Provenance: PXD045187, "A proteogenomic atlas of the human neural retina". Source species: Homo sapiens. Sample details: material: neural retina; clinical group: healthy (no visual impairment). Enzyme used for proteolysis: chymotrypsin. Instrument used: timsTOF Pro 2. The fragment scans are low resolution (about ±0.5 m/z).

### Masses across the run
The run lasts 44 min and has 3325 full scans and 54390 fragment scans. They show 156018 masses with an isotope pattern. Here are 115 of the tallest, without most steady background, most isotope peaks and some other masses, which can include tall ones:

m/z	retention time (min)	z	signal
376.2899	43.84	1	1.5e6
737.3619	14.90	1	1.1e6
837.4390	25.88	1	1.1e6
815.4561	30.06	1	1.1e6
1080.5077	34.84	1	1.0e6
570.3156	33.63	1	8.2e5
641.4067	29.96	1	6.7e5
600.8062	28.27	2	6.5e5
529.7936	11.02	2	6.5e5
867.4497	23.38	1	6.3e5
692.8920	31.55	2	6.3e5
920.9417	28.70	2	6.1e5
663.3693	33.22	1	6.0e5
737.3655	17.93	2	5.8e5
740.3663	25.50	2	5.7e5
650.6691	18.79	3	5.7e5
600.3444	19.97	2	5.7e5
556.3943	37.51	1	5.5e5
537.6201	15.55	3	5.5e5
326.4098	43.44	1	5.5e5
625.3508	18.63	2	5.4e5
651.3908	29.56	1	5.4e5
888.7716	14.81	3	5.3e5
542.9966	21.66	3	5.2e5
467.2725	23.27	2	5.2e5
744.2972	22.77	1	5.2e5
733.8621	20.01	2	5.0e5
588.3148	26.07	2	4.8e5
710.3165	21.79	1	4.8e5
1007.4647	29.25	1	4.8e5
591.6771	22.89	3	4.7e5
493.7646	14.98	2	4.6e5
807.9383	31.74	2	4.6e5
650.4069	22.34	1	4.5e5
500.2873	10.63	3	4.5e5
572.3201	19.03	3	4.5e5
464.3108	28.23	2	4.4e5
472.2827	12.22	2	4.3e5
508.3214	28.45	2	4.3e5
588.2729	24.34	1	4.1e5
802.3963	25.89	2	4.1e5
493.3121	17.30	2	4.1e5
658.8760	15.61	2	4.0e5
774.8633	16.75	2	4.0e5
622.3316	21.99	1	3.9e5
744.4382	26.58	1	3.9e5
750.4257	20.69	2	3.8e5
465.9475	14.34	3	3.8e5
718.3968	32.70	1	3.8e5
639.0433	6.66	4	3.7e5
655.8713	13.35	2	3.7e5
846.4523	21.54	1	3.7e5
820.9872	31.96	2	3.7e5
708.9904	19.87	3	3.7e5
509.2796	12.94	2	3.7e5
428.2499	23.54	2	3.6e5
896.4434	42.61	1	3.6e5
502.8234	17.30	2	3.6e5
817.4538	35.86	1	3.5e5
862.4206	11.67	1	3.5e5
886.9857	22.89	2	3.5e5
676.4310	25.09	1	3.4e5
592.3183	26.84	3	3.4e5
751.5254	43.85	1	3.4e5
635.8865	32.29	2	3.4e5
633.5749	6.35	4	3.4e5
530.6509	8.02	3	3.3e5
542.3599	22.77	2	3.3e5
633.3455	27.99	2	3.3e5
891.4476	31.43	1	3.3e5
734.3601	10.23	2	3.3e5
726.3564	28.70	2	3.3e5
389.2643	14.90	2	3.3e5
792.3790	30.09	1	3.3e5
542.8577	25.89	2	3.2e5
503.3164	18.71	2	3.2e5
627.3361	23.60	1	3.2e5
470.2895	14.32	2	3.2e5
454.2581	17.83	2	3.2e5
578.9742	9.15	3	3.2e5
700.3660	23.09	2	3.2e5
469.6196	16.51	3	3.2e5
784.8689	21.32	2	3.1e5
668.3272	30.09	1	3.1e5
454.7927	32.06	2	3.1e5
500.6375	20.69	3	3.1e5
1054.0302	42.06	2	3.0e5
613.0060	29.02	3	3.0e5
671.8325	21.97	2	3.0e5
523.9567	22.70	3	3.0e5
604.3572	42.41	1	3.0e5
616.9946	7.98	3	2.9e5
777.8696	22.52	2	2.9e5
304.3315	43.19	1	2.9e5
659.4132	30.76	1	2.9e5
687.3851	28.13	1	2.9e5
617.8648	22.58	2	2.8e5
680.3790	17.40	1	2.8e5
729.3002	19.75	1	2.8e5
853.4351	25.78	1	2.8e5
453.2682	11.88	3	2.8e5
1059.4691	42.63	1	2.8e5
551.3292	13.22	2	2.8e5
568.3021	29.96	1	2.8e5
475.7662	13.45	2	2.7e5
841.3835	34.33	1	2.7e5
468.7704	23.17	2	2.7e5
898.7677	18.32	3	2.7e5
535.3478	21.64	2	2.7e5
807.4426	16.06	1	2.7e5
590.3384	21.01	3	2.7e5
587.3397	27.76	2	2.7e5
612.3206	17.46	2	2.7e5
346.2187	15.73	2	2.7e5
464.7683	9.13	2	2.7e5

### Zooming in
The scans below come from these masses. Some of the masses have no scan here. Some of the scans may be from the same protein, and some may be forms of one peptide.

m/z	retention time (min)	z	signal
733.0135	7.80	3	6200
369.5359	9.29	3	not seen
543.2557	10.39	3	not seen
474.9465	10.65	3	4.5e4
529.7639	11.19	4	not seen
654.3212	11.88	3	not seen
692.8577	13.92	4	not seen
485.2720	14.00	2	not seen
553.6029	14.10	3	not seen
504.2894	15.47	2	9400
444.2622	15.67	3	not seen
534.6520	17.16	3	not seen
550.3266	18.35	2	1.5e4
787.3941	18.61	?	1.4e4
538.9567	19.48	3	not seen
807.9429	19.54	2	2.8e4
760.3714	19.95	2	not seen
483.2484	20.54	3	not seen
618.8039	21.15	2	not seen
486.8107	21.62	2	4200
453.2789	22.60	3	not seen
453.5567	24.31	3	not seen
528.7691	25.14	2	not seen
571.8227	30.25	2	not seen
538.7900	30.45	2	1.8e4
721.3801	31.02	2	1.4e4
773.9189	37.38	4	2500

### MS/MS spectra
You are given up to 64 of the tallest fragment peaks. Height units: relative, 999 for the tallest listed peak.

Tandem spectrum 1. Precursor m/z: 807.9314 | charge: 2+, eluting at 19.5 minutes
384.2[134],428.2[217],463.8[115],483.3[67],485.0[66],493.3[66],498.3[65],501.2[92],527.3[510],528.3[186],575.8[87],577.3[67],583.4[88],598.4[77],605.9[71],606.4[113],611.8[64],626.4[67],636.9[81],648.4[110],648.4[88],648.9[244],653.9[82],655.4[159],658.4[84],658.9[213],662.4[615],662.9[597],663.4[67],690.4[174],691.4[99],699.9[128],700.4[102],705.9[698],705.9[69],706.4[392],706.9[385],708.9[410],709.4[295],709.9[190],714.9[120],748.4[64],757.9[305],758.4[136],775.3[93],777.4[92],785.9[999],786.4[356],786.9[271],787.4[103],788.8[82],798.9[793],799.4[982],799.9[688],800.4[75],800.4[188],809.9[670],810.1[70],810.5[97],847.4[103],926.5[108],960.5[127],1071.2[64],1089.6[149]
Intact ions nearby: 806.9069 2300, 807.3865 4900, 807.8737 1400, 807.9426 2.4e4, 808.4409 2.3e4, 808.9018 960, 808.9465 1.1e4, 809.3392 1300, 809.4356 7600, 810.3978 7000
Fragment ions:
y6: 690.4
y8 +NR: 960.5
y11++ +QVK: 658.4
y12++ +T: 708.9
b4: 428.2
b5 +V: 527.3
b6 +K: 655.4
b11++: 605.9
b12++ +I: 662.4
b13++ +S: 705.9
y13-H2O++: 748.4
prec-H2O++: 798.9
b5 isotope: 528.3
y6 isotope: 691.4
Call: TPTQVKNRPTSISW
Conf.: near certain
From: Phosphatidylethanolamine-binding protein 1 (PEBP1, P30086)

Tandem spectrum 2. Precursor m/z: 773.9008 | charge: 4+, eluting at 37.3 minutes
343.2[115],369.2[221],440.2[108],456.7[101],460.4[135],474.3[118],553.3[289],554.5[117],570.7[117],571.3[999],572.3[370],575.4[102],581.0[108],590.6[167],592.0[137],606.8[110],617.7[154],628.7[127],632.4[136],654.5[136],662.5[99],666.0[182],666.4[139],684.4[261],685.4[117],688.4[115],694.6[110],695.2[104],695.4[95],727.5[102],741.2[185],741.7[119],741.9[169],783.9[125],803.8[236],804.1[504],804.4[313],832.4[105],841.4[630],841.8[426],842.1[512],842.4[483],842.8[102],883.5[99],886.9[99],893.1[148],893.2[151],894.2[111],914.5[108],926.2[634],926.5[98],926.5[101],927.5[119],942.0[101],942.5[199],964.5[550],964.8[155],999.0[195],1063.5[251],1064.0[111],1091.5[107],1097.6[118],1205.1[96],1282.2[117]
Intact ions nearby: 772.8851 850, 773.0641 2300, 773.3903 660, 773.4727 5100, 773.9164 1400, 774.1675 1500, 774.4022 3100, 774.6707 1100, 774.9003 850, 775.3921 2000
Fragment ions:
y5: 474.3
y6 +P: 571.3
y7 +L: 684.4
y13++: 662.5
b19++: 942.5
b21++ +LE: 1063.5
b24++ +GKV: 1205.1
b24+++: 804.1
b25+++ +L: 841.4
b28+++ +PGV: 926.2
b29+++ +D: 964.5
y6-H2O: 553.3
y7-H2O or b20+++: 666.4
b20++ or y21++: 999.0
b22++ or y23++: 1091.5
y11 or b10: 1097.6
y6-H2O isotope: 554.5
y6 isotope: 572.3
y7 isotope: 685.4
Call: NTEDKVSHVSTGGGASLELLEGKVLPGVDAL
Conf.: very likely
From: Phosphoglycerate kinase 1 (PGK1, P00558)

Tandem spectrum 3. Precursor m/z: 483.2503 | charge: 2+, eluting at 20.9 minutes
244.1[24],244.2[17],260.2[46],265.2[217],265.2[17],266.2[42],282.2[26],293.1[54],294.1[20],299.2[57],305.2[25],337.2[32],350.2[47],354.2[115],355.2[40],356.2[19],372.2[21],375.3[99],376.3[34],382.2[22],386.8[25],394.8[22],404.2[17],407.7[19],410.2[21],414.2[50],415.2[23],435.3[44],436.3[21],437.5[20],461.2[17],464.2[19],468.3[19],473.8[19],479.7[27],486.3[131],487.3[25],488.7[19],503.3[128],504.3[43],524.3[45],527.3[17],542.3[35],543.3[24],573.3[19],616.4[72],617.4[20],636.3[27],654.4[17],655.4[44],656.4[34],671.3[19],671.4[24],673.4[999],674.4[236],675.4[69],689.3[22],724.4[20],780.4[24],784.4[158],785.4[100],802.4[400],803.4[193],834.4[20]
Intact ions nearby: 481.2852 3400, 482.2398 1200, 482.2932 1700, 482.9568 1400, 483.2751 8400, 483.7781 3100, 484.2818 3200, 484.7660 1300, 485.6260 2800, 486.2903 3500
Fragment ions:
y2 +KL: 260.2
y3 +D: 375.3
y4 +Q: 503.3
y5 +L: 616.4
y6 +G: 673.4
y7 +E: 802.4
b2 +YE: 293.1
b3 +G: 350.2
b7: 834.4
y4-NH3: 486.3
y6-H2O: 655.4
y7-H2O: 784.4
b6-NH3: 689.3
a2: 265.2
a4: 435.3
y3 isotope: 376.3
y4-NH3 isotope: 487.3
y4 isotope: 504.3
y5 isotope: 617.4
y6 isotope: 674.4
y7 isotope: 803.4
Call: YEGLQDKL
Conf.: near certain
From: Hepatocyte growth factor-regulated tyrosine kinase substrate (HGS, O14964)

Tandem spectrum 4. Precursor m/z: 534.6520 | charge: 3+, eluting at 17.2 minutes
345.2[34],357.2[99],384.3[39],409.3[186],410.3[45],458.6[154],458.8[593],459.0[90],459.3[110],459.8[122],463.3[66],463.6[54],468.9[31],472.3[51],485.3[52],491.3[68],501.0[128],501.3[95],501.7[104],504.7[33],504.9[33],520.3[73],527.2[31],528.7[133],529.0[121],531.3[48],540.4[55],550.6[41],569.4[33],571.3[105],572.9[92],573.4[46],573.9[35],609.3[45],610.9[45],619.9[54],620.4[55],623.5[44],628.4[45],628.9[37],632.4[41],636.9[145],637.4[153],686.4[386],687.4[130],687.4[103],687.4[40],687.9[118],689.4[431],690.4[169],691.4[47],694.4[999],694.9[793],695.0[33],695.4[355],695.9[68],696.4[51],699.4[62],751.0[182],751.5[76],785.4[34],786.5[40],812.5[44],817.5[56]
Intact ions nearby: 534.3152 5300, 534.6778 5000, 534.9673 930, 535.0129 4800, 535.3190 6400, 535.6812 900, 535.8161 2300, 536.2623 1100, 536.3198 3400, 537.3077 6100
Fragment ions:
y5: 632.4
y6 +G: 689.4
y7 +K: 817.5
y7++: 409.3
y8++ +V: 458.8
y10++ +LD: 572.9
y11++ +K: 636.9
y12++ +D: 694.4
y13++ +L: 751.0
y13+++: 501.3
b5: 571.3
b6 +D: 686.4
b7 +V: 785.4
prec-H2O+++: 528.7
b6 isotope: 687.4
y6 isotope: 690.4
Call: TLDKLDVKGKRVVM
Conf.: near certain
From: Phosphoglycerate kinase 1 (PGK1, P00558)

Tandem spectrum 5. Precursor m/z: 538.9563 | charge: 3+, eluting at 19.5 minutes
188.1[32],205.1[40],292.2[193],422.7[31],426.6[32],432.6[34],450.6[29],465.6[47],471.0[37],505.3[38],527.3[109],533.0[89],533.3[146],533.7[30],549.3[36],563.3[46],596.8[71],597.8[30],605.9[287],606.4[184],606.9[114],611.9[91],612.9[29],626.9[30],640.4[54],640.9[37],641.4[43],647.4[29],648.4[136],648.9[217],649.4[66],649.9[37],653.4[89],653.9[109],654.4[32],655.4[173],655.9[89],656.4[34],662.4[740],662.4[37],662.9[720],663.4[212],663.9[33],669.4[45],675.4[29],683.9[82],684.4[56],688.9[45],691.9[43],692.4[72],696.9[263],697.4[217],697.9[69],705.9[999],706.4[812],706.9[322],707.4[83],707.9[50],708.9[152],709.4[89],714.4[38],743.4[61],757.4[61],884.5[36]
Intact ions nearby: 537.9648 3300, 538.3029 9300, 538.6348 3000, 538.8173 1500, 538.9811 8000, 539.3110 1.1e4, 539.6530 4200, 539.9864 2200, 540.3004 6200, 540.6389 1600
The same neutral mass as scan 1, at another charge and at about the same time. Shared peaks include that scan's b5, b6, b11++, b12++, b13++ and y12++.
Fragment ions:
y1 +W: 205.1
y2 +S: 292.2
y12++: 708.9
y13++ +P: 757.4
b5: 527.3
b6 +K: 655.4
b11++: 605.9
b12++ +I: 662.4
b13++ +S: 705.9
b12-H2O++: 653.4
b13-H2O++: 696.9
prec-H2O+++: 533.3
Call: TPTQVKNRPTSISW
Conf.: near certain
From: Phosphatidylethanolamine-binding protein 1 (PEBP1, P30086)

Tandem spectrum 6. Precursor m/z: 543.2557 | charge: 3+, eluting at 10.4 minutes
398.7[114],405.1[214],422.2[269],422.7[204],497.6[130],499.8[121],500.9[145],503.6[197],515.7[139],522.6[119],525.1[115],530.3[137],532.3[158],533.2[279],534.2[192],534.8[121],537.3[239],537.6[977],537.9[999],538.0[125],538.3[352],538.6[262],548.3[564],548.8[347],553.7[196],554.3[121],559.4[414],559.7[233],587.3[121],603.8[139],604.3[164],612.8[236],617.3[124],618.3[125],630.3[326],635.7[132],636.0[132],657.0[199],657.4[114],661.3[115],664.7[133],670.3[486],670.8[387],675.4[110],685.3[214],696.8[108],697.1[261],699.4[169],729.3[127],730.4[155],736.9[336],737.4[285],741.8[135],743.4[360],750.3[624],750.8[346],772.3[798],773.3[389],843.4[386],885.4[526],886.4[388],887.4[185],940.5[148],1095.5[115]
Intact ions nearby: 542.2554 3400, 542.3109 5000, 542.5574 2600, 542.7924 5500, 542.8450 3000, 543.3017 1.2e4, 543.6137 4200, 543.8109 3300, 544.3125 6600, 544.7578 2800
Fragment ions:
y6: 685.3
y7 +S: 772.3
y8 +L: 885.4
y9++ +I: 499.8
y10 +P: 1095.5
y10++: 548.3
y11++ +E: 612.8
y12++ +D: 670.3
y13++ +C(cam): 750.3
b4: 533.2
b5 +P: 630.3
b6 +I: 743.4
b13++: 736.9
y5-NH3: 554.3
prec-H2O+++: 537.6
y7 isotope: 773.3
Call: KC(cam)DEPILSNRSGDH
Conf.: near certain
From: Phosphatidylethanolamine-binding protein 1 (PEBP1, P30086)

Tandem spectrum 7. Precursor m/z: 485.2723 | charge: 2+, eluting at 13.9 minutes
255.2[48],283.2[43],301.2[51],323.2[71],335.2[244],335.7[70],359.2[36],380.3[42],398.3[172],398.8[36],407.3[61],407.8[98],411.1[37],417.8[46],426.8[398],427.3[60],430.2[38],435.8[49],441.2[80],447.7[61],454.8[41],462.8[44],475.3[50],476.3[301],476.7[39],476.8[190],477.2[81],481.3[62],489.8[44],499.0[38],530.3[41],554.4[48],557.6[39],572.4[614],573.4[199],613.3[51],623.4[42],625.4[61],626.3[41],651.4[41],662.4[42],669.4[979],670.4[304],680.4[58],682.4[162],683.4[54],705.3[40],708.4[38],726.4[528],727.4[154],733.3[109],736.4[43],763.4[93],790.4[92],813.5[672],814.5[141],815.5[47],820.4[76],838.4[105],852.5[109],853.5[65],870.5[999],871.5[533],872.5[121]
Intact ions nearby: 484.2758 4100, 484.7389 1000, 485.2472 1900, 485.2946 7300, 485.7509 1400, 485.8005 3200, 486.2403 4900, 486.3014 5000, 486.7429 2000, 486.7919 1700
Fragment ions:
y5: 475.3
y6 +P: 572.4
y7 +P: 669.4
y7++: 335.2
y8 +G: 726.4
y9 +S: 813.5
y9++: 407.3
y10 +G: 870.5
y10++: 435.8
b4: 301.2
b5 +P: 398.3
b7 +PK: 623.4
b8 +G: 680.4
b10 +TG: 838.4
y6-H2O: 554.4
y7-H2O: 651.4
y8-H2O: 708.4
y10-H2O: 852.5
b4-H2O: 283.2
b5-H2O: 380.3
b8-H2O: 662.4
b9-H2O: 763.4
b10-H2O: 820.4
prec-H2O++: 476.3
y6 isotope: 573.4
y7 isotope: 670.4
y8 isotope: 727.4
y9 isotope: 814.5
y10 isotope: 871.5
Call: VGSGPPKGTGL
Conf.: near certain
From: Phosphatidylethanolamine-binding protein 1 (PEBP1, P30086)

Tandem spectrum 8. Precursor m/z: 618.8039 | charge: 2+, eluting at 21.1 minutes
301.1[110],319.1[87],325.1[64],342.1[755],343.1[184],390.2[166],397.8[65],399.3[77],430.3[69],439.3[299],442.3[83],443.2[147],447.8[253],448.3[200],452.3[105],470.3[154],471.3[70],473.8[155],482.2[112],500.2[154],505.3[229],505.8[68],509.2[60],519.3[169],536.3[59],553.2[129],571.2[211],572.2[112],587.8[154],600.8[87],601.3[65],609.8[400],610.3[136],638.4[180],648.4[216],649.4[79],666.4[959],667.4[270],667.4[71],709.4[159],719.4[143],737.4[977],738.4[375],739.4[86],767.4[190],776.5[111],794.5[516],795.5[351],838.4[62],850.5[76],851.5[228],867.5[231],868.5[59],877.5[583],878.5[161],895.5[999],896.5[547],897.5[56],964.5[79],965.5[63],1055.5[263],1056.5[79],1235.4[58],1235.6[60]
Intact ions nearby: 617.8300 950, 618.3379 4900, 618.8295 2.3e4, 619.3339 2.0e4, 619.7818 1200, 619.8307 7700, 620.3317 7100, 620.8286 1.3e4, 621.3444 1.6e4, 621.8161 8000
Fragment ions:
y2 +C(cam)Y: 342.1
y3 +T: 443.2
y4 +G: 500.2
y5 +A: 571.2
y7 +PV: 767.4
y8 +A: 838.4
b3 +ELR: 399.3
b4 +A: 470.3
b6 +PV: 666.4
b7 +A: 737.4
b8 +G: 794.5
b8++: 397.8
b9 +T: 895.5
b9++: 448.3
b10 +C(cam): 1055.5
y2-NH3: 325.1
y4-H2O: 482.2
y5-H2O: 553.2
b4-H2O: 452.3
b6-H2O: 648.4
b7-H2O: 719.4
b8-H2O: 776.5
b9-H2O: 877.5
a4: 442.3
a6: 638.4
a7: 709.4
a9: 867.5
prec-H2O++: 609.8
b6 isotope: 667.4
b7 isotope: 738.4
b9 isotope: 896.5
b10 isotope: 1056.5
Call: ELRAPVAGTC(cam)Y
Conf.: near certain
From: Phosphatidylethanolamine-binding protein 1 (PEBP1, P30086)

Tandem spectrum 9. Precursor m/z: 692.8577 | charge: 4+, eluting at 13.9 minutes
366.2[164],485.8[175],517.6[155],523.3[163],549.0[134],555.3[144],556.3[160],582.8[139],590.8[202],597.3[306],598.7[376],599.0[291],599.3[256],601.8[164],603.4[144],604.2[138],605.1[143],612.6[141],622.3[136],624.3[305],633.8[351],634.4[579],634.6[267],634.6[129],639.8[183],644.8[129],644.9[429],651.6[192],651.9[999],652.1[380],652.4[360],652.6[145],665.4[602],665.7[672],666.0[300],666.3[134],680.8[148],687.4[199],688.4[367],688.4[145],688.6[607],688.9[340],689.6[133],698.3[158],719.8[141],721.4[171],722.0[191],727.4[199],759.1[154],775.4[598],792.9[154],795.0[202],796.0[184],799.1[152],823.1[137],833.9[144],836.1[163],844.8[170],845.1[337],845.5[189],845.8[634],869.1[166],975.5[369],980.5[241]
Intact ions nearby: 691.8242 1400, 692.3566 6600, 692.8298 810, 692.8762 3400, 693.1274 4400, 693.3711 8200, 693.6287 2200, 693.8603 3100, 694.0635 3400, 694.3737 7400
Fragment ions:
y7: 775.4
y9 +AE: 975.5
y15++: 795.0
y19++: 980.5
b5: 624.3
b10++: 555.3
b11++ +A: 590.8
b12++ +S: 634.4
b14++ +GN: 719.8
y3 or b3: 366.2
y24+++ or b24+++: 845.1
prec-H2O++++: 688.6
Call: HVEEEGKGKDASGNKVKAEPAKIEAF
Conf.: near certain
From: Phosphoglycerate kinase 1 (PGK1, P00558)

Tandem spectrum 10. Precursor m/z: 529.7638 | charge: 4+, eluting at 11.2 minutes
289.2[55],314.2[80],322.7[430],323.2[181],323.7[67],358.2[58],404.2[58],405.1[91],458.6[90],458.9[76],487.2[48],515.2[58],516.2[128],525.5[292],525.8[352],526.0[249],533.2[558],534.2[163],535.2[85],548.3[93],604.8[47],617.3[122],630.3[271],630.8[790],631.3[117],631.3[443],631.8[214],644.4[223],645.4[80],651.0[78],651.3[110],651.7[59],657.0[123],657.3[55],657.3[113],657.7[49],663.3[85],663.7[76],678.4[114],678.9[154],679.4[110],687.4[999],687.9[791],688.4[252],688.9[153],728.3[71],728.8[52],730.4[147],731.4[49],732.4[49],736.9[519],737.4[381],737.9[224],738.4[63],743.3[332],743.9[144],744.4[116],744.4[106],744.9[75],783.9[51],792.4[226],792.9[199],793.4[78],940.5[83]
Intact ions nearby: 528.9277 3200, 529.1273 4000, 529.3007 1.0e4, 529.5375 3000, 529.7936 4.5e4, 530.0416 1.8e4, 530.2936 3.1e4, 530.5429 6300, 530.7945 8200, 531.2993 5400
Relative to scan 6, this peptide measures about 488.28 Da heavier. Shared peaks include scan 6's b4, b5, b6 and b13++. Shifted by that mass, divided by the ion's charge: scan 6's y9++ to 743.9 (y13++ here), y10++ to 792.4 (y14++ here).
Fragment ions:
y5: 644.4
y5++: 322.7
y11++: 630.8
y12++ +L: 687.4
y13++ +I: 743.9
y14++ +P: 792.4
b2 +KC(cam): 289.2
b3 +D: 404.2
b4 +E: 533.2
b5 +P: 630.3
b6 +I: 743.3
b13++: 736.9
b4-H2O: 515.2
b4-NH3: 516.2
prec-H2O++++: 525.5
b4 isotope: 534.2
y5 isotope: 645.4
Call: KC(cam)DEPILSNRSGDHRGKF
Conf.: near certain
From: Phosphatidylethanolamine-binding protein 1 (PEBP1, P30086)

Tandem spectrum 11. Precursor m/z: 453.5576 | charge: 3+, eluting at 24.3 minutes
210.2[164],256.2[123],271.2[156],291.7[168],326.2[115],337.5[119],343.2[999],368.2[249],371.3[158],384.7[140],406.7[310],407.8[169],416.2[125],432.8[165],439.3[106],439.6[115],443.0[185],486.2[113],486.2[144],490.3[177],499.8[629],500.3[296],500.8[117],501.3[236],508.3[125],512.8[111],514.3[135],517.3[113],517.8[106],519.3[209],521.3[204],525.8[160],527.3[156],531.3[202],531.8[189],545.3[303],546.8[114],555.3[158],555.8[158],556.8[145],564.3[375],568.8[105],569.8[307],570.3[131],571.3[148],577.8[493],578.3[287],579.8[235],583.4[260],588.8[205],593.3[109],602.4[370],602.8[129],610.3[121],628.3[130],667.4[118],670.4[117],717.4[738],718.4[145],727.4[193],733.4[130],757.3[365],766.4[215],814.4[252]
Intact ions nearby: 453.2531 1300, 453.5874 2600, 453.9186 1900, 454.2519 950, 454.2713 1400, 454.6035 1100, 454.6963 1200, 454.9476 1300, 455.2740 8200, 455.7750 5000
Fragment ions:
y6: 545.3
b2 +NR: 271.2
b3 +P: 368.2
b6 +GGT: 583.4
b7 +S: 670.4
b8 +G: 727.4
b9 +S: 814.4
b13-H2O++: 569.8
Call: NRPGGTSGSGEGVAL
Conf.: very likely
From: Ferredoxin-2, mitochondrial (FDX2, Q6P4F2)

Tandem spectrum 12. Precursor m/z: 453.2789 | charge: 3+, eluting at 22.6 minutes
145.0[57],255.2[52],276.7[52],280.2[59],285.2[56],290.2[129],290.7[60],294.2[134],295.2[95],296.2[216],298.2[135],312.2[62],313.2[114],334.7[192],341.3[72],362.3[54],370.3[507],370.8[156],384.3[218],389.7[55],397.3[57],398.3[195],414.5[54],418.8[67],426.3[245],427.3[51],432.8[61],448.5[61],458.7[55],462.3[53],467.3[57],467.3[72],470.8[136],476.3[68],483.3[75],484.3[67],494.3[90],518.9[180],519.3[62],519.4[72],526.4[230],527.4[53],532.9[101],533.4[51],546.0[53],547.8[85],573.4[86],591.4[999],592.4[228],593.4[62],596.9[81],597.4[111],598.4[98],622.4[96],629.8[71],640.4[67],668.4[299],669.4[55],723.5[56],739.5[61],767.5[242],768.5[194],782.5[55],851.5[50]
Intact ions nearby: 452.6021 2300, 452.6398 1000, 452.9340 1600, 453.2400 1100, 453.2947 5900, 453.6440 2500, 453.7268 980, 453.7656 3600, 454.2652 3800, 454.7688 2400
Fragment ions:
y2 +KF: 294.2
y4 +SI: 494.3
y5 +P: 591.4
y5++: 296.2
b2 +QR: 285.2
b3 +I: 398.3
b4 +K: 526.4
b5 +A: 597.4
b6 +A: 668.4
b6++: 334.7
b7 +V: 767.5
b7++: 384.3
b8++ +P: 432.8
b10++ +SI: 532.9
b11++ +K: 596.9
y5-H2O: 573.4
a3: 370.3
b4 isotope: 527.4
y5 isotope: 592.4
b6 isotope: 669.4
Call: QRIKAAVPSIKF
Conf.: near certain
From: Phosphoglycerate kinase 1 (PGK1, P00558)

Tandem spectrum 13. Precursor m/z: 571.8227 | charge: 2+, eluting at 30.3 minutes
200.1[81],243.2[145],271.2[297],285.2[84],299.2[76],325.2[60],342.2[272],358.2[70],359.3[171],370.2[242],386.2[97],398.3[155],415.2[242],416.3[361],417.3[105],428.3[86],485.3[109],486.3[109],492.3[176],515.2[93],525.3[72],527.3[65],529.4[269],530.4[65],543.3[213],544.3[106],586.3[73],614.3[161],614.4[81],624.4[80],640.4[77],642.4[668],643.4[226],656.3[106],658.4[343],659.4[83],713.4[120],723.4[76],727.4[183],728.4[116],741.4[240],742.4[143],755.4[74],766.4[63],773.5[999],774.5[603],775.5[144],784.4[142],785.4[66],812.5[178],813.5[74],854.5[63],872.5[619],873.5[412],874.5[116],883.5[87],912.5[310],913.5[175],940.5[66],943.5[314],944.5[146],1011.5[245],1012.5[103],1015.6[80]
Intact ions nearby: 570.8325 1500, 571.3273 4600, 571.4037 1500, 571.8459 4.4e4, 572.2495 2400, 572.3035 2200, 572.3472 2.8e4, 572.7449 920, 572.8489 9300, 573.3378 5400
Fragment ions:
y3 +KVL: 359.3
y4 +G: 416.3
y5 +L: 529.4
y6 +E: 658.4
y7 +D: 773.5
y8 +V: 872.5
y9 +A: 943.5
b3 +AGA: 200.1
b4 +A: 271.2
b5 +V: 370.2
b6 +D: 485.3
b7 +E: 614.3
b8 +L: 727.4
b9 +G: 784.4
b10 +K: 912.5
b11 +V: 1011.5
y4-H2O: 398.3
y6-H2O: 640.4
y7-H2O: 755.4
y8-H2O: 854.5
y11-H2O++: 527.3
b9-H2O: 766.4
a4: 243.2
a7: 586.3
a5 or y3-NH3: 342.2
y4 isotope: 417.3
y5 isotope: 530.4
y6 isotope: 659.4
y7 isotope: 774.5
b9 isotope: 785.4
y8 isotope: 873.5
b10 isotope: 913.5
y9 isotope: 944.5
b11 isotope: 1012.5
Call: AGAAVDELGKVL
Conf.: near certain
From: Phosphatidylethanolamine-binding protein 1 (PEBP1, P30086)

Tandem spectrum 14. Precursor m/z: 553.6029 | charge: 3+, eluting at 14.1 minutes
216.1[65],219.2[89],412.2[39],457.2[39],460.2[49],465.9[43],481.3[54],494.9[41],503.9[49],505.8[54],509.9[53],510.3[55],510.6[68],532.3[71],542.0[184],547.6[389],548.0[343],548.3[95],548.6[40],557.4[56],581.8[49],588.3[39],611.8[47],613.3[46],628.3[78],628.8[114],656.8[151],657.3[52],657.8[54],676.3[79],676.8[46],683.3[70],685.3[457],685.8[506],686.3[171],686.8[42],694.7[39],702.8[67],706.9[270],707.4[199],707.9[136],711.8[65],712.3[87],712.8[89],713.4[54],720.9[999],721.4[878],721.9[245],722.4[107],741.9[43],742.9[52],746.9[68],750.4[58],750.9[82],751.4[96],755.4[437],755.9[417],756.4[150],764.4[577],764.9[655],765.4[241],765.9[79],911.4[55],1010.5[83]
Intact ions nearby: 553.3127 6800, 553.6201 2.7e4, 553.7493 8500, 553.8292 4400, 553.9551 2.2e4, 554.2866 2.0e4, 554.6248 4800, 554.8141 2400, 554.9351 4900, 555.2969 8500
Fragment ions:
y2 +SL: 219.2
b2 +NT: 216.1
b4 +ED: 460.2
b5 +K: 588.3
b8 +VSH: 911.4
b9 +V: 1010.5
b9++: 505.8
b12++ +STG: 628.3
b13++ +G: 656.8
b14++ +G: 685.3
b15++ +A: 720.9
b16++ +S: 764.4
b16-H2O++: 755.4
prec-H2O+++: 547.6
Call: NTEDKVSHVSTGGGASL
Conf.: near certain
From: Phosphoglycerate kinase 1 (PGK1, P00558) (or a close relative)

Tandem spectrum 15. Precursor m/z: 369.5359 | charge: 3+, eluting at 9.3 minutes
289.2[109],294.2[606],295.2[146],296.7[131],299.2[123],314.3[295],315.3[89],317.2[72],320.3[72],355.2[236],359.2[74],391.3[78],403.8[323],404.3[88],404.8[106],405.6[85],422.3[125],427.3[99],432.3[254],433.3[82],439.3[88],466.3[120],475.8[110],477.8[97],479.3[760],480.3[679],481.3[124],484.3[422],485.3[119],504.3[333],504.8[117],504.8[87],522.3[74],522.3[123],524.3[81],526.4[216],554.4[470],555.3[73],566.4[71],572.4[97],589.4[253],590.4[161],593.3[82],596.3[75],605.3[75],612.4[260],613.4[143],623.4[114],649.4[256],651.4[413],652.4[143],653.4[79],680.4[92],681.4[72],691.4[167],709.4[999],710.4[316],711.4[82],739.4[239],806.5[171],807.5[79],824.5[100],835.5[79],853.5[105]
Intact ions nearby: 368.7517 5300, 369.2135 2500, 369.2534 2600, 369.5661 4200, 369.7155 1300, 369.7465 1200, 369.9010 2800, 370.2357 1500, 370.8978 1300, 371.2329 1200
Against scan 7, this peptide measures about 137.06 Da heavier. Recurring here: scan 7's b7 and b8. Moved by the same mass, divided by the ion's charge: that scan's y5 to 612.4 (y6 here), y6 to 709.4 (y7 here), y7 to 806.5 (y8 here), y7++ to 403.8 (y8++ here), y9++ to 475.8 (y10++ here).
Fragment ions:
y4: 427.3
y5 +G: 484.3
y6 +K: 612.4
y7 +P: 709.4
y7++: 355.2
y8 +P: 806.5
y8++: 403.8
y9++ +G: 432.3
y10++ +S: 475.8
y11++ +G: 504.3
b7: 623.4
b8 +G: 680.4
b9++ +T: 391.3
y5-H2O: 466.3
b7-H2O: 605.3
y5 isotope: 485.3
y7 isotope: 710.4
y8 isotope: 807.5
Call: VGSGPPKGTGLH
Conf.: near certain
From: Phosphatidylethanolamine-binding protein 1 (PEBP1, P30086)

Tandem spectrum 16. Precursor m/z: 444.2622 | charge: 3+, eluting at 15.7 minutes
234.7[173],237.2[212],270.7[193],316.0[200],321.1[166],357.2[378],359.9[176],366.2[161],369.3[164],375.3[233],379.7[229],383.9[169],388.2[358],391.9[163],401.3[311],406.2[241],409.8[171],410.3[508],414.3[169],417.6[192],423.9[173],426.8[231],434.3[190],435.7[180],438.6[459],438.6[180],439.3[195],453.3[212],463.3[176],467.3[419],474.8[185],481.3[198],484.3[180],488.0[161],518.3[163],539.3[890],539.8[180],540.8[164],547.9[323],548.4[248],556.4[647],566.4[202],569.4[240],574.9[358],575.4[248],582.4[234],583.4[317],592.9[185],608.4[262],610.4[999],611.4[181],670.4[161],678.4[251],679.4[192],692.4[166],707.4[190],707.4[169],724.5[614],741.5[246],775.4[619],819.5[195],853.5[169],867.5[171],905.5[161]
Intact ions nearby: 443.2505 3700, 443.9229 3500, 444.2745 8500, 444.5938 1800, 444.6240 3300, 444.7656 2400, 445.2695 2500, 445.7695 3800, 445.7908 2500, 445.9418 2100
Fragment ions:
y2 +AF: 237.2
y3 +E: 366.2
y6 +AKI: 678.4
y7 +P: 775.4
y7++: 388.2
b5: 556.4
b7 +PA: 724.5
b8++ +K: 426.8
b10++ +IE: 547.9
b11++ +A: 583.4
b4-NH3: 410.3
prec-H2O+++: 438.6
Call: KVKAEPAKIEAF
Conf.: near certain
From: Phosphoglycerate kinase 1 (PGK1, P00558)

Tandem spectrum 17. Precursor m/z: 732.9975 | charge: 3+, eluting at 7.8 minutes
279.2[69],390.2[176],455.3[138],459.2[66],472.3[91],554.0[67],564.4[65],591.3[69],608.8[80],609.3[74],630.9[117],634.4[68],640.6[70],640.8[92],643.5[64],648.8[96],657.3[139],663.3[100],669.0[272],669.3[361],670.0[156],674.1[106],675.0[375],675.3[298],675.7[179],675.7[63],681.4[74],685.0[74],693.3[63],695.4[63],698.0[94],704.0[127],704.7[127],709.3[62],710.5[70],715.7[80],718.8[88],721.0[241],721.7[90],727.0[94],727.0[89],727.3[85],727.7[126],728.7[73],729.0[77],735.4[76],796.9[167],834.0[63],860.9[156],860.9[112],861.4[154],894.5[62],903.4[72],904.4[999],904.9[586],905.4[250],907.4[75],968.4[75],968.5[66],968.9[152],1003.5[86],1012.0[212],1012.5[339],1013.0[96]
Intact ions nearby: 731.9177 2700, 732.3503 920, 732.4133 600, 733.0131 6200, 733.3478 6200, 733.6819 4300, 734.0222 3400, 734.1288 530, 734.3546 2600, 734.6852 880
Fragment ions:
y5: 591.3
y12++: 630.9
y16++: 860.9
y18++ +QS: 968.9
y19++ +S: 1012.5
b4: 390.2
b7 +SEE: 735.4
y8 or y17++: 904.4
prec-H2O+++: 727.0
Call: SSSQSEESDLGEGGKKRESEA
Conf.: very likely
From: DCC-interacting protein 13-alpha (APPL1, Q9UKG1)

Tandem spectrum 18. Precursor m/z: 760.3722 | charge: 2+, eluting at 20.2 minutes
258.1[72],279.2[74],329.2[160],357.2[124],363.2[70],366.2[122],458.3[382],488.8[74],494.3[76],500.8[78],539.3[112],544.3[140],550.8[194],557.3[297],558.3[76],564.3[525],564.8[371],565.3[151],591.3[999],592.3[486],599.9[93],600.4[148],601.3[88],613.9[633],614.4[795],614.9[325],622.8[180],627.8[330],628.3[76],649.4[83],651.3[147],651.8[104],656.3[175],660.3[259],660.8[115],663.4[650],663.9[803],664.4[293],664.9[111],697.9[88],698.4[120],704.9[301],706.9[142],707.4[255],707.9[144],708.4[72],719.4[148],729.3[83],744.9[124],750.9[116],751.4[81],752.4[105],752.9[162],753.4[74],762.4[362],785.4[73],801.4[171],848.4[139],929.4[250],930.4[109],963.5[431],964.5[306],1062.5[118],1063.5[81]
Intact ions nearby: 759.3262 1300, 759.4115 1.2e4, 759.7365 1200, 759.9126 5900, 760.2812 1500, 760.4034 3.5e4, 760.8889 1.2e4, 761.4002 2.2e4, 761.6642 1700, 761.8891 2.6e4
Fragment ions:
y3 +HPL: 366.2
y4 +Q: 494.3
y5 +P: 591.3
y6 +Q: 719.4
y7 +E: 848.4
y8 +D: 963.5
y9 +V: 1062.5
y11++ +QE: 660.3
b3 +SLQ: 329.2
b4 +E: 458.3
b5 +V: 557.3
b7 +DE: 801.4
b8 +Q: 929.4
b5-H2O: 539.3
prec-H2O++: 751.4
b5 isotope: 558.3
y5 isotope: 592.3
b8 isotope: 930.4
y8 isotope: 964.5
y9 isotope: 1063.5
Call: SLQEVDEQPQHPL
Conf.: near certain
From: Phosphatidylethanolamine-binding protein 1 (PEBP1, P30086)

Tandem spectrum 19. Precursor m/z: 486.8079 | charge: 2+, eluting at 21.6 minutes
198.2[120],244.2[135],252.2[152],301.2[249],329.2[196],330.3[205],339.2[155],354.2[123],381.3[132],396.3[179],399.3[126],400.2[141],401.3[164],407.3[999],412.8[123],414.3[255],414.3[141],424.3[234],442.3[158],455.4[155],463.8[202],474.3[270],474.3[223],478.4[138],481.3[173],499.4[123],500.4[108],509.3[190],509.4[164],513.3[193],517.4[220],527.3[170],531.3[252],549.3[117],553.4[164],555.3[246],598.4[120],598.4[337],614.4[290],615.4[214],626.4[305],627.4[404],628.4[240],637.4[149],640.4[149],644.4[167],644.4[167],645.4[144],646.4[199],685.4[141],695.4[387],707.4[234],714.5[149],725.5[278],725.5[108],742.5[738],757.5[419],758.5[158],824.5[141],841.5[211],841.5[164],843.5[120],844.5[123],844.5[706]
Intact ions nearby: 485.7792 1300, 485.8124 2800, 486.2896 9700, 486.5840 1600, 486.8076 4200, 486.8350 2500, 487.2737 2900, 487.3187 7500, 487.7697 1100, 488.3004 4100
Fragment ions:
y4: 474.3
y5 +G: 531.3
y6 +L: 644.4
y7 +L: 757.5
y8 +S: 844.5
b3 +KSL: 329.2
b4 +L: 442.3
b5 +G: 499.4
b6 +K: 627.4
b7 +D: 742.5
b8 +V: 841.5
y5-H2O: 513.3
b2-H2O: 198.2
b4-H2O: 424.3
b5-H2O: 481.3
b7-NH3: 725.5
b8-NH3: 824.5
a3: 301.2
y7 isotope: 758.5
Call: KSLLGKDVL
Conf.: near certain
From: Phosphoglycerate kinase 1 (PGK1, P00558) (or a close relative)

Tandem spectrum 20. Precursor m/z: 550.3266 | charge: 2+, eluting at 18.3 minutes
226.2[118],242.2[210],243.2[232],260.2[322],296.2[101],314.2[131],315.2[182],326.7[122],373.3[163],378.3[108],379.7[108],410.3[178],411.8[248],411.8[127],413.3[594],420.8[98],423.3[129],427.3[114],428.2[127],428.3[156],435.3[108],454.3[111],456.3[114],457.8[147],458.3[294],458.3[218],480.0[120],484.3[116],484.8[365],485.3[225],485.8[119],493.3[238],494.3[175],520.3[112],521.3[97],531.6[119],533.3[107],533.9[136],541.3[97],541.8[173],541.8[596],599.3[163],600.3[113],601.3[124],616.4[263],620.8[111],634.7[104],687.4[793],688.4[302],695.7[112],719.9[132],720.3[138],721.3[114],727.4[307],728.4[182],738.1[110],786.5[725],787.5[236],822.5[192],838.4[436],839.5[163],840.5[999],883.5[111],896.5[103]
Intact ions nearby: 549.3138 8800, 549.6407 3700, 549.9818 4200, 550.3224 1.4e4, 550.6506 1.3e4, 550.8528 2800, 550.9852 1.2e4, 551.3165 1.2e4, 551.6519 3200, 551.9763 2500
Fragment ions:
y2 +QL: 260.2
y3 +I: 373.3
y5 +DK: 616.4
y6 +A: 687.4
y7 +V: 786.5
y8++ +K: 457.8
y9++ +A: 493.3
b4: 314.2
b5 +V: 413.3
b6 +A: 484.3
b7 +D: 599.3
b8 +K: 727.4
b9 +I: 840.5
b10++ +Q: 484.8
y2-H2O: 242.2
b4-H2O: 296.2
b9-H2O: 822.5
prec-H2O++: 541.3
y6 isotope: 688.4
b8 isotope: 728.4
y7 isotope: 787.5
Call: GGAKVADKIQL
Conf.: near certain
From: Phosphoglycerate kinase 1 (PGK1, P00558) (or a close relative)

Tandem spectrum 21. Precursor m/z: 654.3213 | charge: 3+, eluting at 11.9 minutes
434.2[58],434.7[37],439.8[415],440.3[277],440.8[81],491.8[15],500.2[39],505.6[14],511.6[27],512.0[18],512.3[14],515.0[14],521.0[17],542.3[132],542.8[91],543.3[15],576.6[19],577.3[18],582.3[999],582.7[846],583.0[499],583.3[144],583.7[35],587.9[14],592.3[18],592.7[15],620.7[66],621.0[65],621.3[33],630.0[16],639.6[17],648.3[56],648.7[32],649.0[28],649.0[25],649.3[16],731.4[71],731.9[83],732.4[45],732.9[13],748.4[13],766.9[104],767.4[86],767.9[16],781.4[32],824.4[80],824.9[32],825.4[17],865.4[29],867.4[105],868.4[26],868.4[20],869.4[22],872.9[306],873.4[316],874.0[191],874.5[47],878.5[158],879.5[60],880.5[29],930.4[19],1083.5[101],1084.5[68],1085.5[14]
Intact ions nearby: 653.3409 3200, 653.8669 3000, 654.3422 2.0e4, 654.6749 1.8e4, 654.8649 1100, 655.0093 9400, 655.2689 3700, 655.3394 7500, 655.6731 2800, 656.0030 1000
Fragment ions:
y5: 781.4
y6 +P: 878.5
y6++: 439.8
y11++: 731.4
y12++ +A: 766.9
y13++ +D: 824.4
y14++ +P: 872.9
y14+++: 582.7
b5: 500.2
b10: 1083.5
b10++: 542.3
y6 isotope: 879.5
b10 isotope: 1084.5
Call: TDPDAPSRKDPKYREW
Conf.: near certain
From: Phosphatidylethanolamine-binding protein 1 (PEBP1, P30086)

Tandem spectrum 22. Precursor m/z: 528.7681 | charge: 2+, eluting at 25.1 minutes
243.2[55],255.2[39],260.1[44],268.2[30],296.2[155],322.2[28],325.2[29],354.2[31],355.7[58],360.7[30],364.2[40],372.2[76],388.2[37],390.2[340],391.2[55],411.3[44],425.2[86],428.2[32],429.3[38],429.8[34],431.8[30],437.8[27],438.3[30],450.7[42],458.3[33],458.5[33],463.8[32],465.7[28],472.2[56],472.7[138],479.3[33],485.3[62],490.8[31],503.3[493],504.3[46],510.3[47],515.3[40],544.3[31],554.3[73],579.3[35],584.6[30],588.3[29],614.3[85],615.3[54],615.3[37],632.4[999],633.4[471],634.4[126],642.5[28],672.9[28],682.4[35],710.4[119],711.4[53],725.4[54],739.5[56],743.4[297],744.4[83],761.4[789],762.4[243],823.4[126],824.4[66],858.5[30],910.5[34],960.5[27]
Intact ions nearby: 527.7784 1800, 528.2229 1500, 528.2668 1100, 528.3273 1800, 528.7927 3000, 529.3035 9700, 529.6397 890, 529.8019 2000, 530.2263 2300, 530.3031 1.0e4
Fragment ions:
y4: 503.3
y5 +E: 632.4
y6 +E: 761.4
b3 +(pyro)-QAI: 296.2
b4 +E: 425.2
b5 +E: 554.3
b6 +R: 710.4
y4-H2O: 485.3
y5-H2O: 614.3
y6-H2O: 743.4
a3: 268.2
a6: 682.4
y4 isotope: 504.3
y5 isotope: 633.4
b6 isotope: 711.4
y6 isotope: 762.4
Call: (pyro)-QAIEERQSL
Conf.: likely
Competing matches: VPVEEQRAE (long shot)
From: Macrophage-expressed gene 1 protein (MPEG1, Q2M385), if the peptide is right

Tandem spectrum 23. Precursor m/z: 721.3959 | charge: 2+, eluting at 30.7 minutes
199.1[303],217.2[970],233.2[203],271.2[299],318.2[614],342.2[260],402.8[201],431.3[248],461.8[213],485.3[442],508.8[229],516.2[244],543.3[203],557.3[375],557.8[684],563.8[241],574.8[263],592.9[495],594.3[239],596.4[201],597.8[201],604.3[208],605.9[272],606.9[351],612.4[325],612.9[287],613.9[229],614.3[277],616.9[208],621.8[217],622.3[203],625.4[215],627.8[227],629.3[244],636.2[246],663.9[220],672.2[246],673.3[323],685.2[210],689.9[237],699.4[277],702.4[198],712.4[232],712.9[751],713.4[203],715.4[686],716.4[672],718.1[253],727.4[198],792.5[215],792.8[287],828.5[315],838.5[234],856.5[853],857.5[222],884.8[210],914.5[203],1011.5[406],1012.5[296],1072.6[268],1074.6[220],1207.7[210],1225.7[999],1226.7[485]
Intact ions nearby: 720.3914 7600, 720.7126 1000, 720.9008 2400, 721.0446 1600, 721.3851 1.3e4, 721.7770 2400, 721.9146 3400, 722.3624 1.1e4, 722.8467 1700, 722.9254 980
Against scan 13, the neutral mass is about 299.15 Da heavier. Shared peaks include that scan's b4, b6, b7, b8 and b11. Shifted by that mass: scan 13's y4 to 715.4 (y7 here), y5 to 828.5 (y8 here), y7 to 1072.6 (y10 here).
Fragment ions:
y2 +PT: 217.2
y3 +T: 318.2
y4 +L: 431.3
y7 +GKV: 715.4
y8 +L: 828.5
y10 +DE: 1072.6
y12++ +AV: 621.8
b4: 271.2
b6 +VD: 485.3
b7 +E: 614.3
b8 +L: 727.4
b11 +GKV: 1011.5
b13 +LT: 1225.7
y2-H2O: 199.1
b7-H2O: 596.4
b13-H2O: 1207.7
a5: 342.2
a8: 699.4
prec-H2O++: 712.4
b11 isotope: 1012.5
b13 isotope: 1226.7
Call: AGAAVDELGKVLTPT
Conf.: near certain
From: Phosphatidylethanolamine-binding protein 1 (PEBP1, P30086)

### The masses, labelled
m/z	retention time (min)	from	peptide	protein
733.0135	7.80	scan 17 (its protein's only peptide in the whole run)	SSSQSEESDLGEGGKKRESEA	APPL1 (rests on one peptide)
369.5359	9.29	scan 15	VGSGPPKGTGLH	PEBP1
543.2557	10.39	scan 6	KC(cam)DEPILSNRSGDH	PEBP1
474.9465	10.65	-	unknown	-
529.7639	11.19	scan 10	KC(cam)DEPILSNRSGDHRGKF	PEBP1
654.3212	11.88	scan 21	TDPDAPSRKDPKYREW	PEBP1
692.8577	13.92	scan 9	HVEEEGKGKDASGNKVKAEPAKIEAF	PGK1
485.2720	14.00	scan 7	VGSGPPKGTGL	PEBP1
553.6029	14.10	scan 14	NTEDKVSHVSTGGGASL	PGK1 (or a close relative)
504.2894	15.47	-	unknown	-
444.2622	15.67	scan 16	KVKAEPAKIEAF	PGK1
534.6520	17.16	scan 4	TLDKLDVKGKRVVM	PGK1
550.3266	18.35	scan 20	GGAKVADKIQL	PGK1 (or a close relative)
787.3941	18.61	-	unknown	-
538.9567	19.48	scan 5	TPTQVKNRPTSISW	PEBP1
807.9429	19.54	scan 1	TPTQVKNRPTSISW	PEBP1
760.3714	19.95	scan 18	SLQEVDEQPQHPL	PEBP1
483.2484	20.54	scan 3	YEGLQDKL	HGS
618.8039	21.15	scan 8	ELRAPVAGTC(cam)Y	PEBP1
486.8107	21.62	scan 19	KSLLGKDVL	PGK1 (or a close relative)
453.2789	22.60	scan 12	QRIKAAVPSIKF	PGK1
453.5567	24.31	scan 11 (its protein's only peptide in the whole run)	NRPGGTSGSGEGVAL	FDX2 (rests on one peptide)
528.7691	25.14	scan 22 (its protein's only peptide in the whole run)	(pyro)-QAIEERQSL (uncertain)	MPEG1, if the peptide is right (rests on one peptide)
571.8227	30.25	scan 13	AGAAVDELGKVL	PEBP1
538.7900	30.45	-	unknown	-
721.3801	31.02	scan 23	AGAAVDELGKVLTPT	PEBP1
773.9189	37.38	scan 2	NTEDKVSHVSTGGGASLELLEGKVLPGVDAL	PGK1

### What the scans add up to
- Scans 1, 5, 6, 7, 8, 10, 13, 15, 18, 21 and 23: 10 peptides of Phosphatidylethanolamine-binding protein 1 (PEBP1, P30086). These scans cover residues 13-25, 30-55, 69-84, 107-118, 132-149 and 159-169 of its 187 residues.
- Scans 2, 4, 9, 12, 14, 16, 19 and 20: 8 peptides of Phosphoglycerate kinase 1 (PGK1, P00558). These scans cover residues 8-21, 38-49, 86-94, 125-150, 213-223 and 384-414 of its 417 residues. 3 of the peptides could also come from a close relative.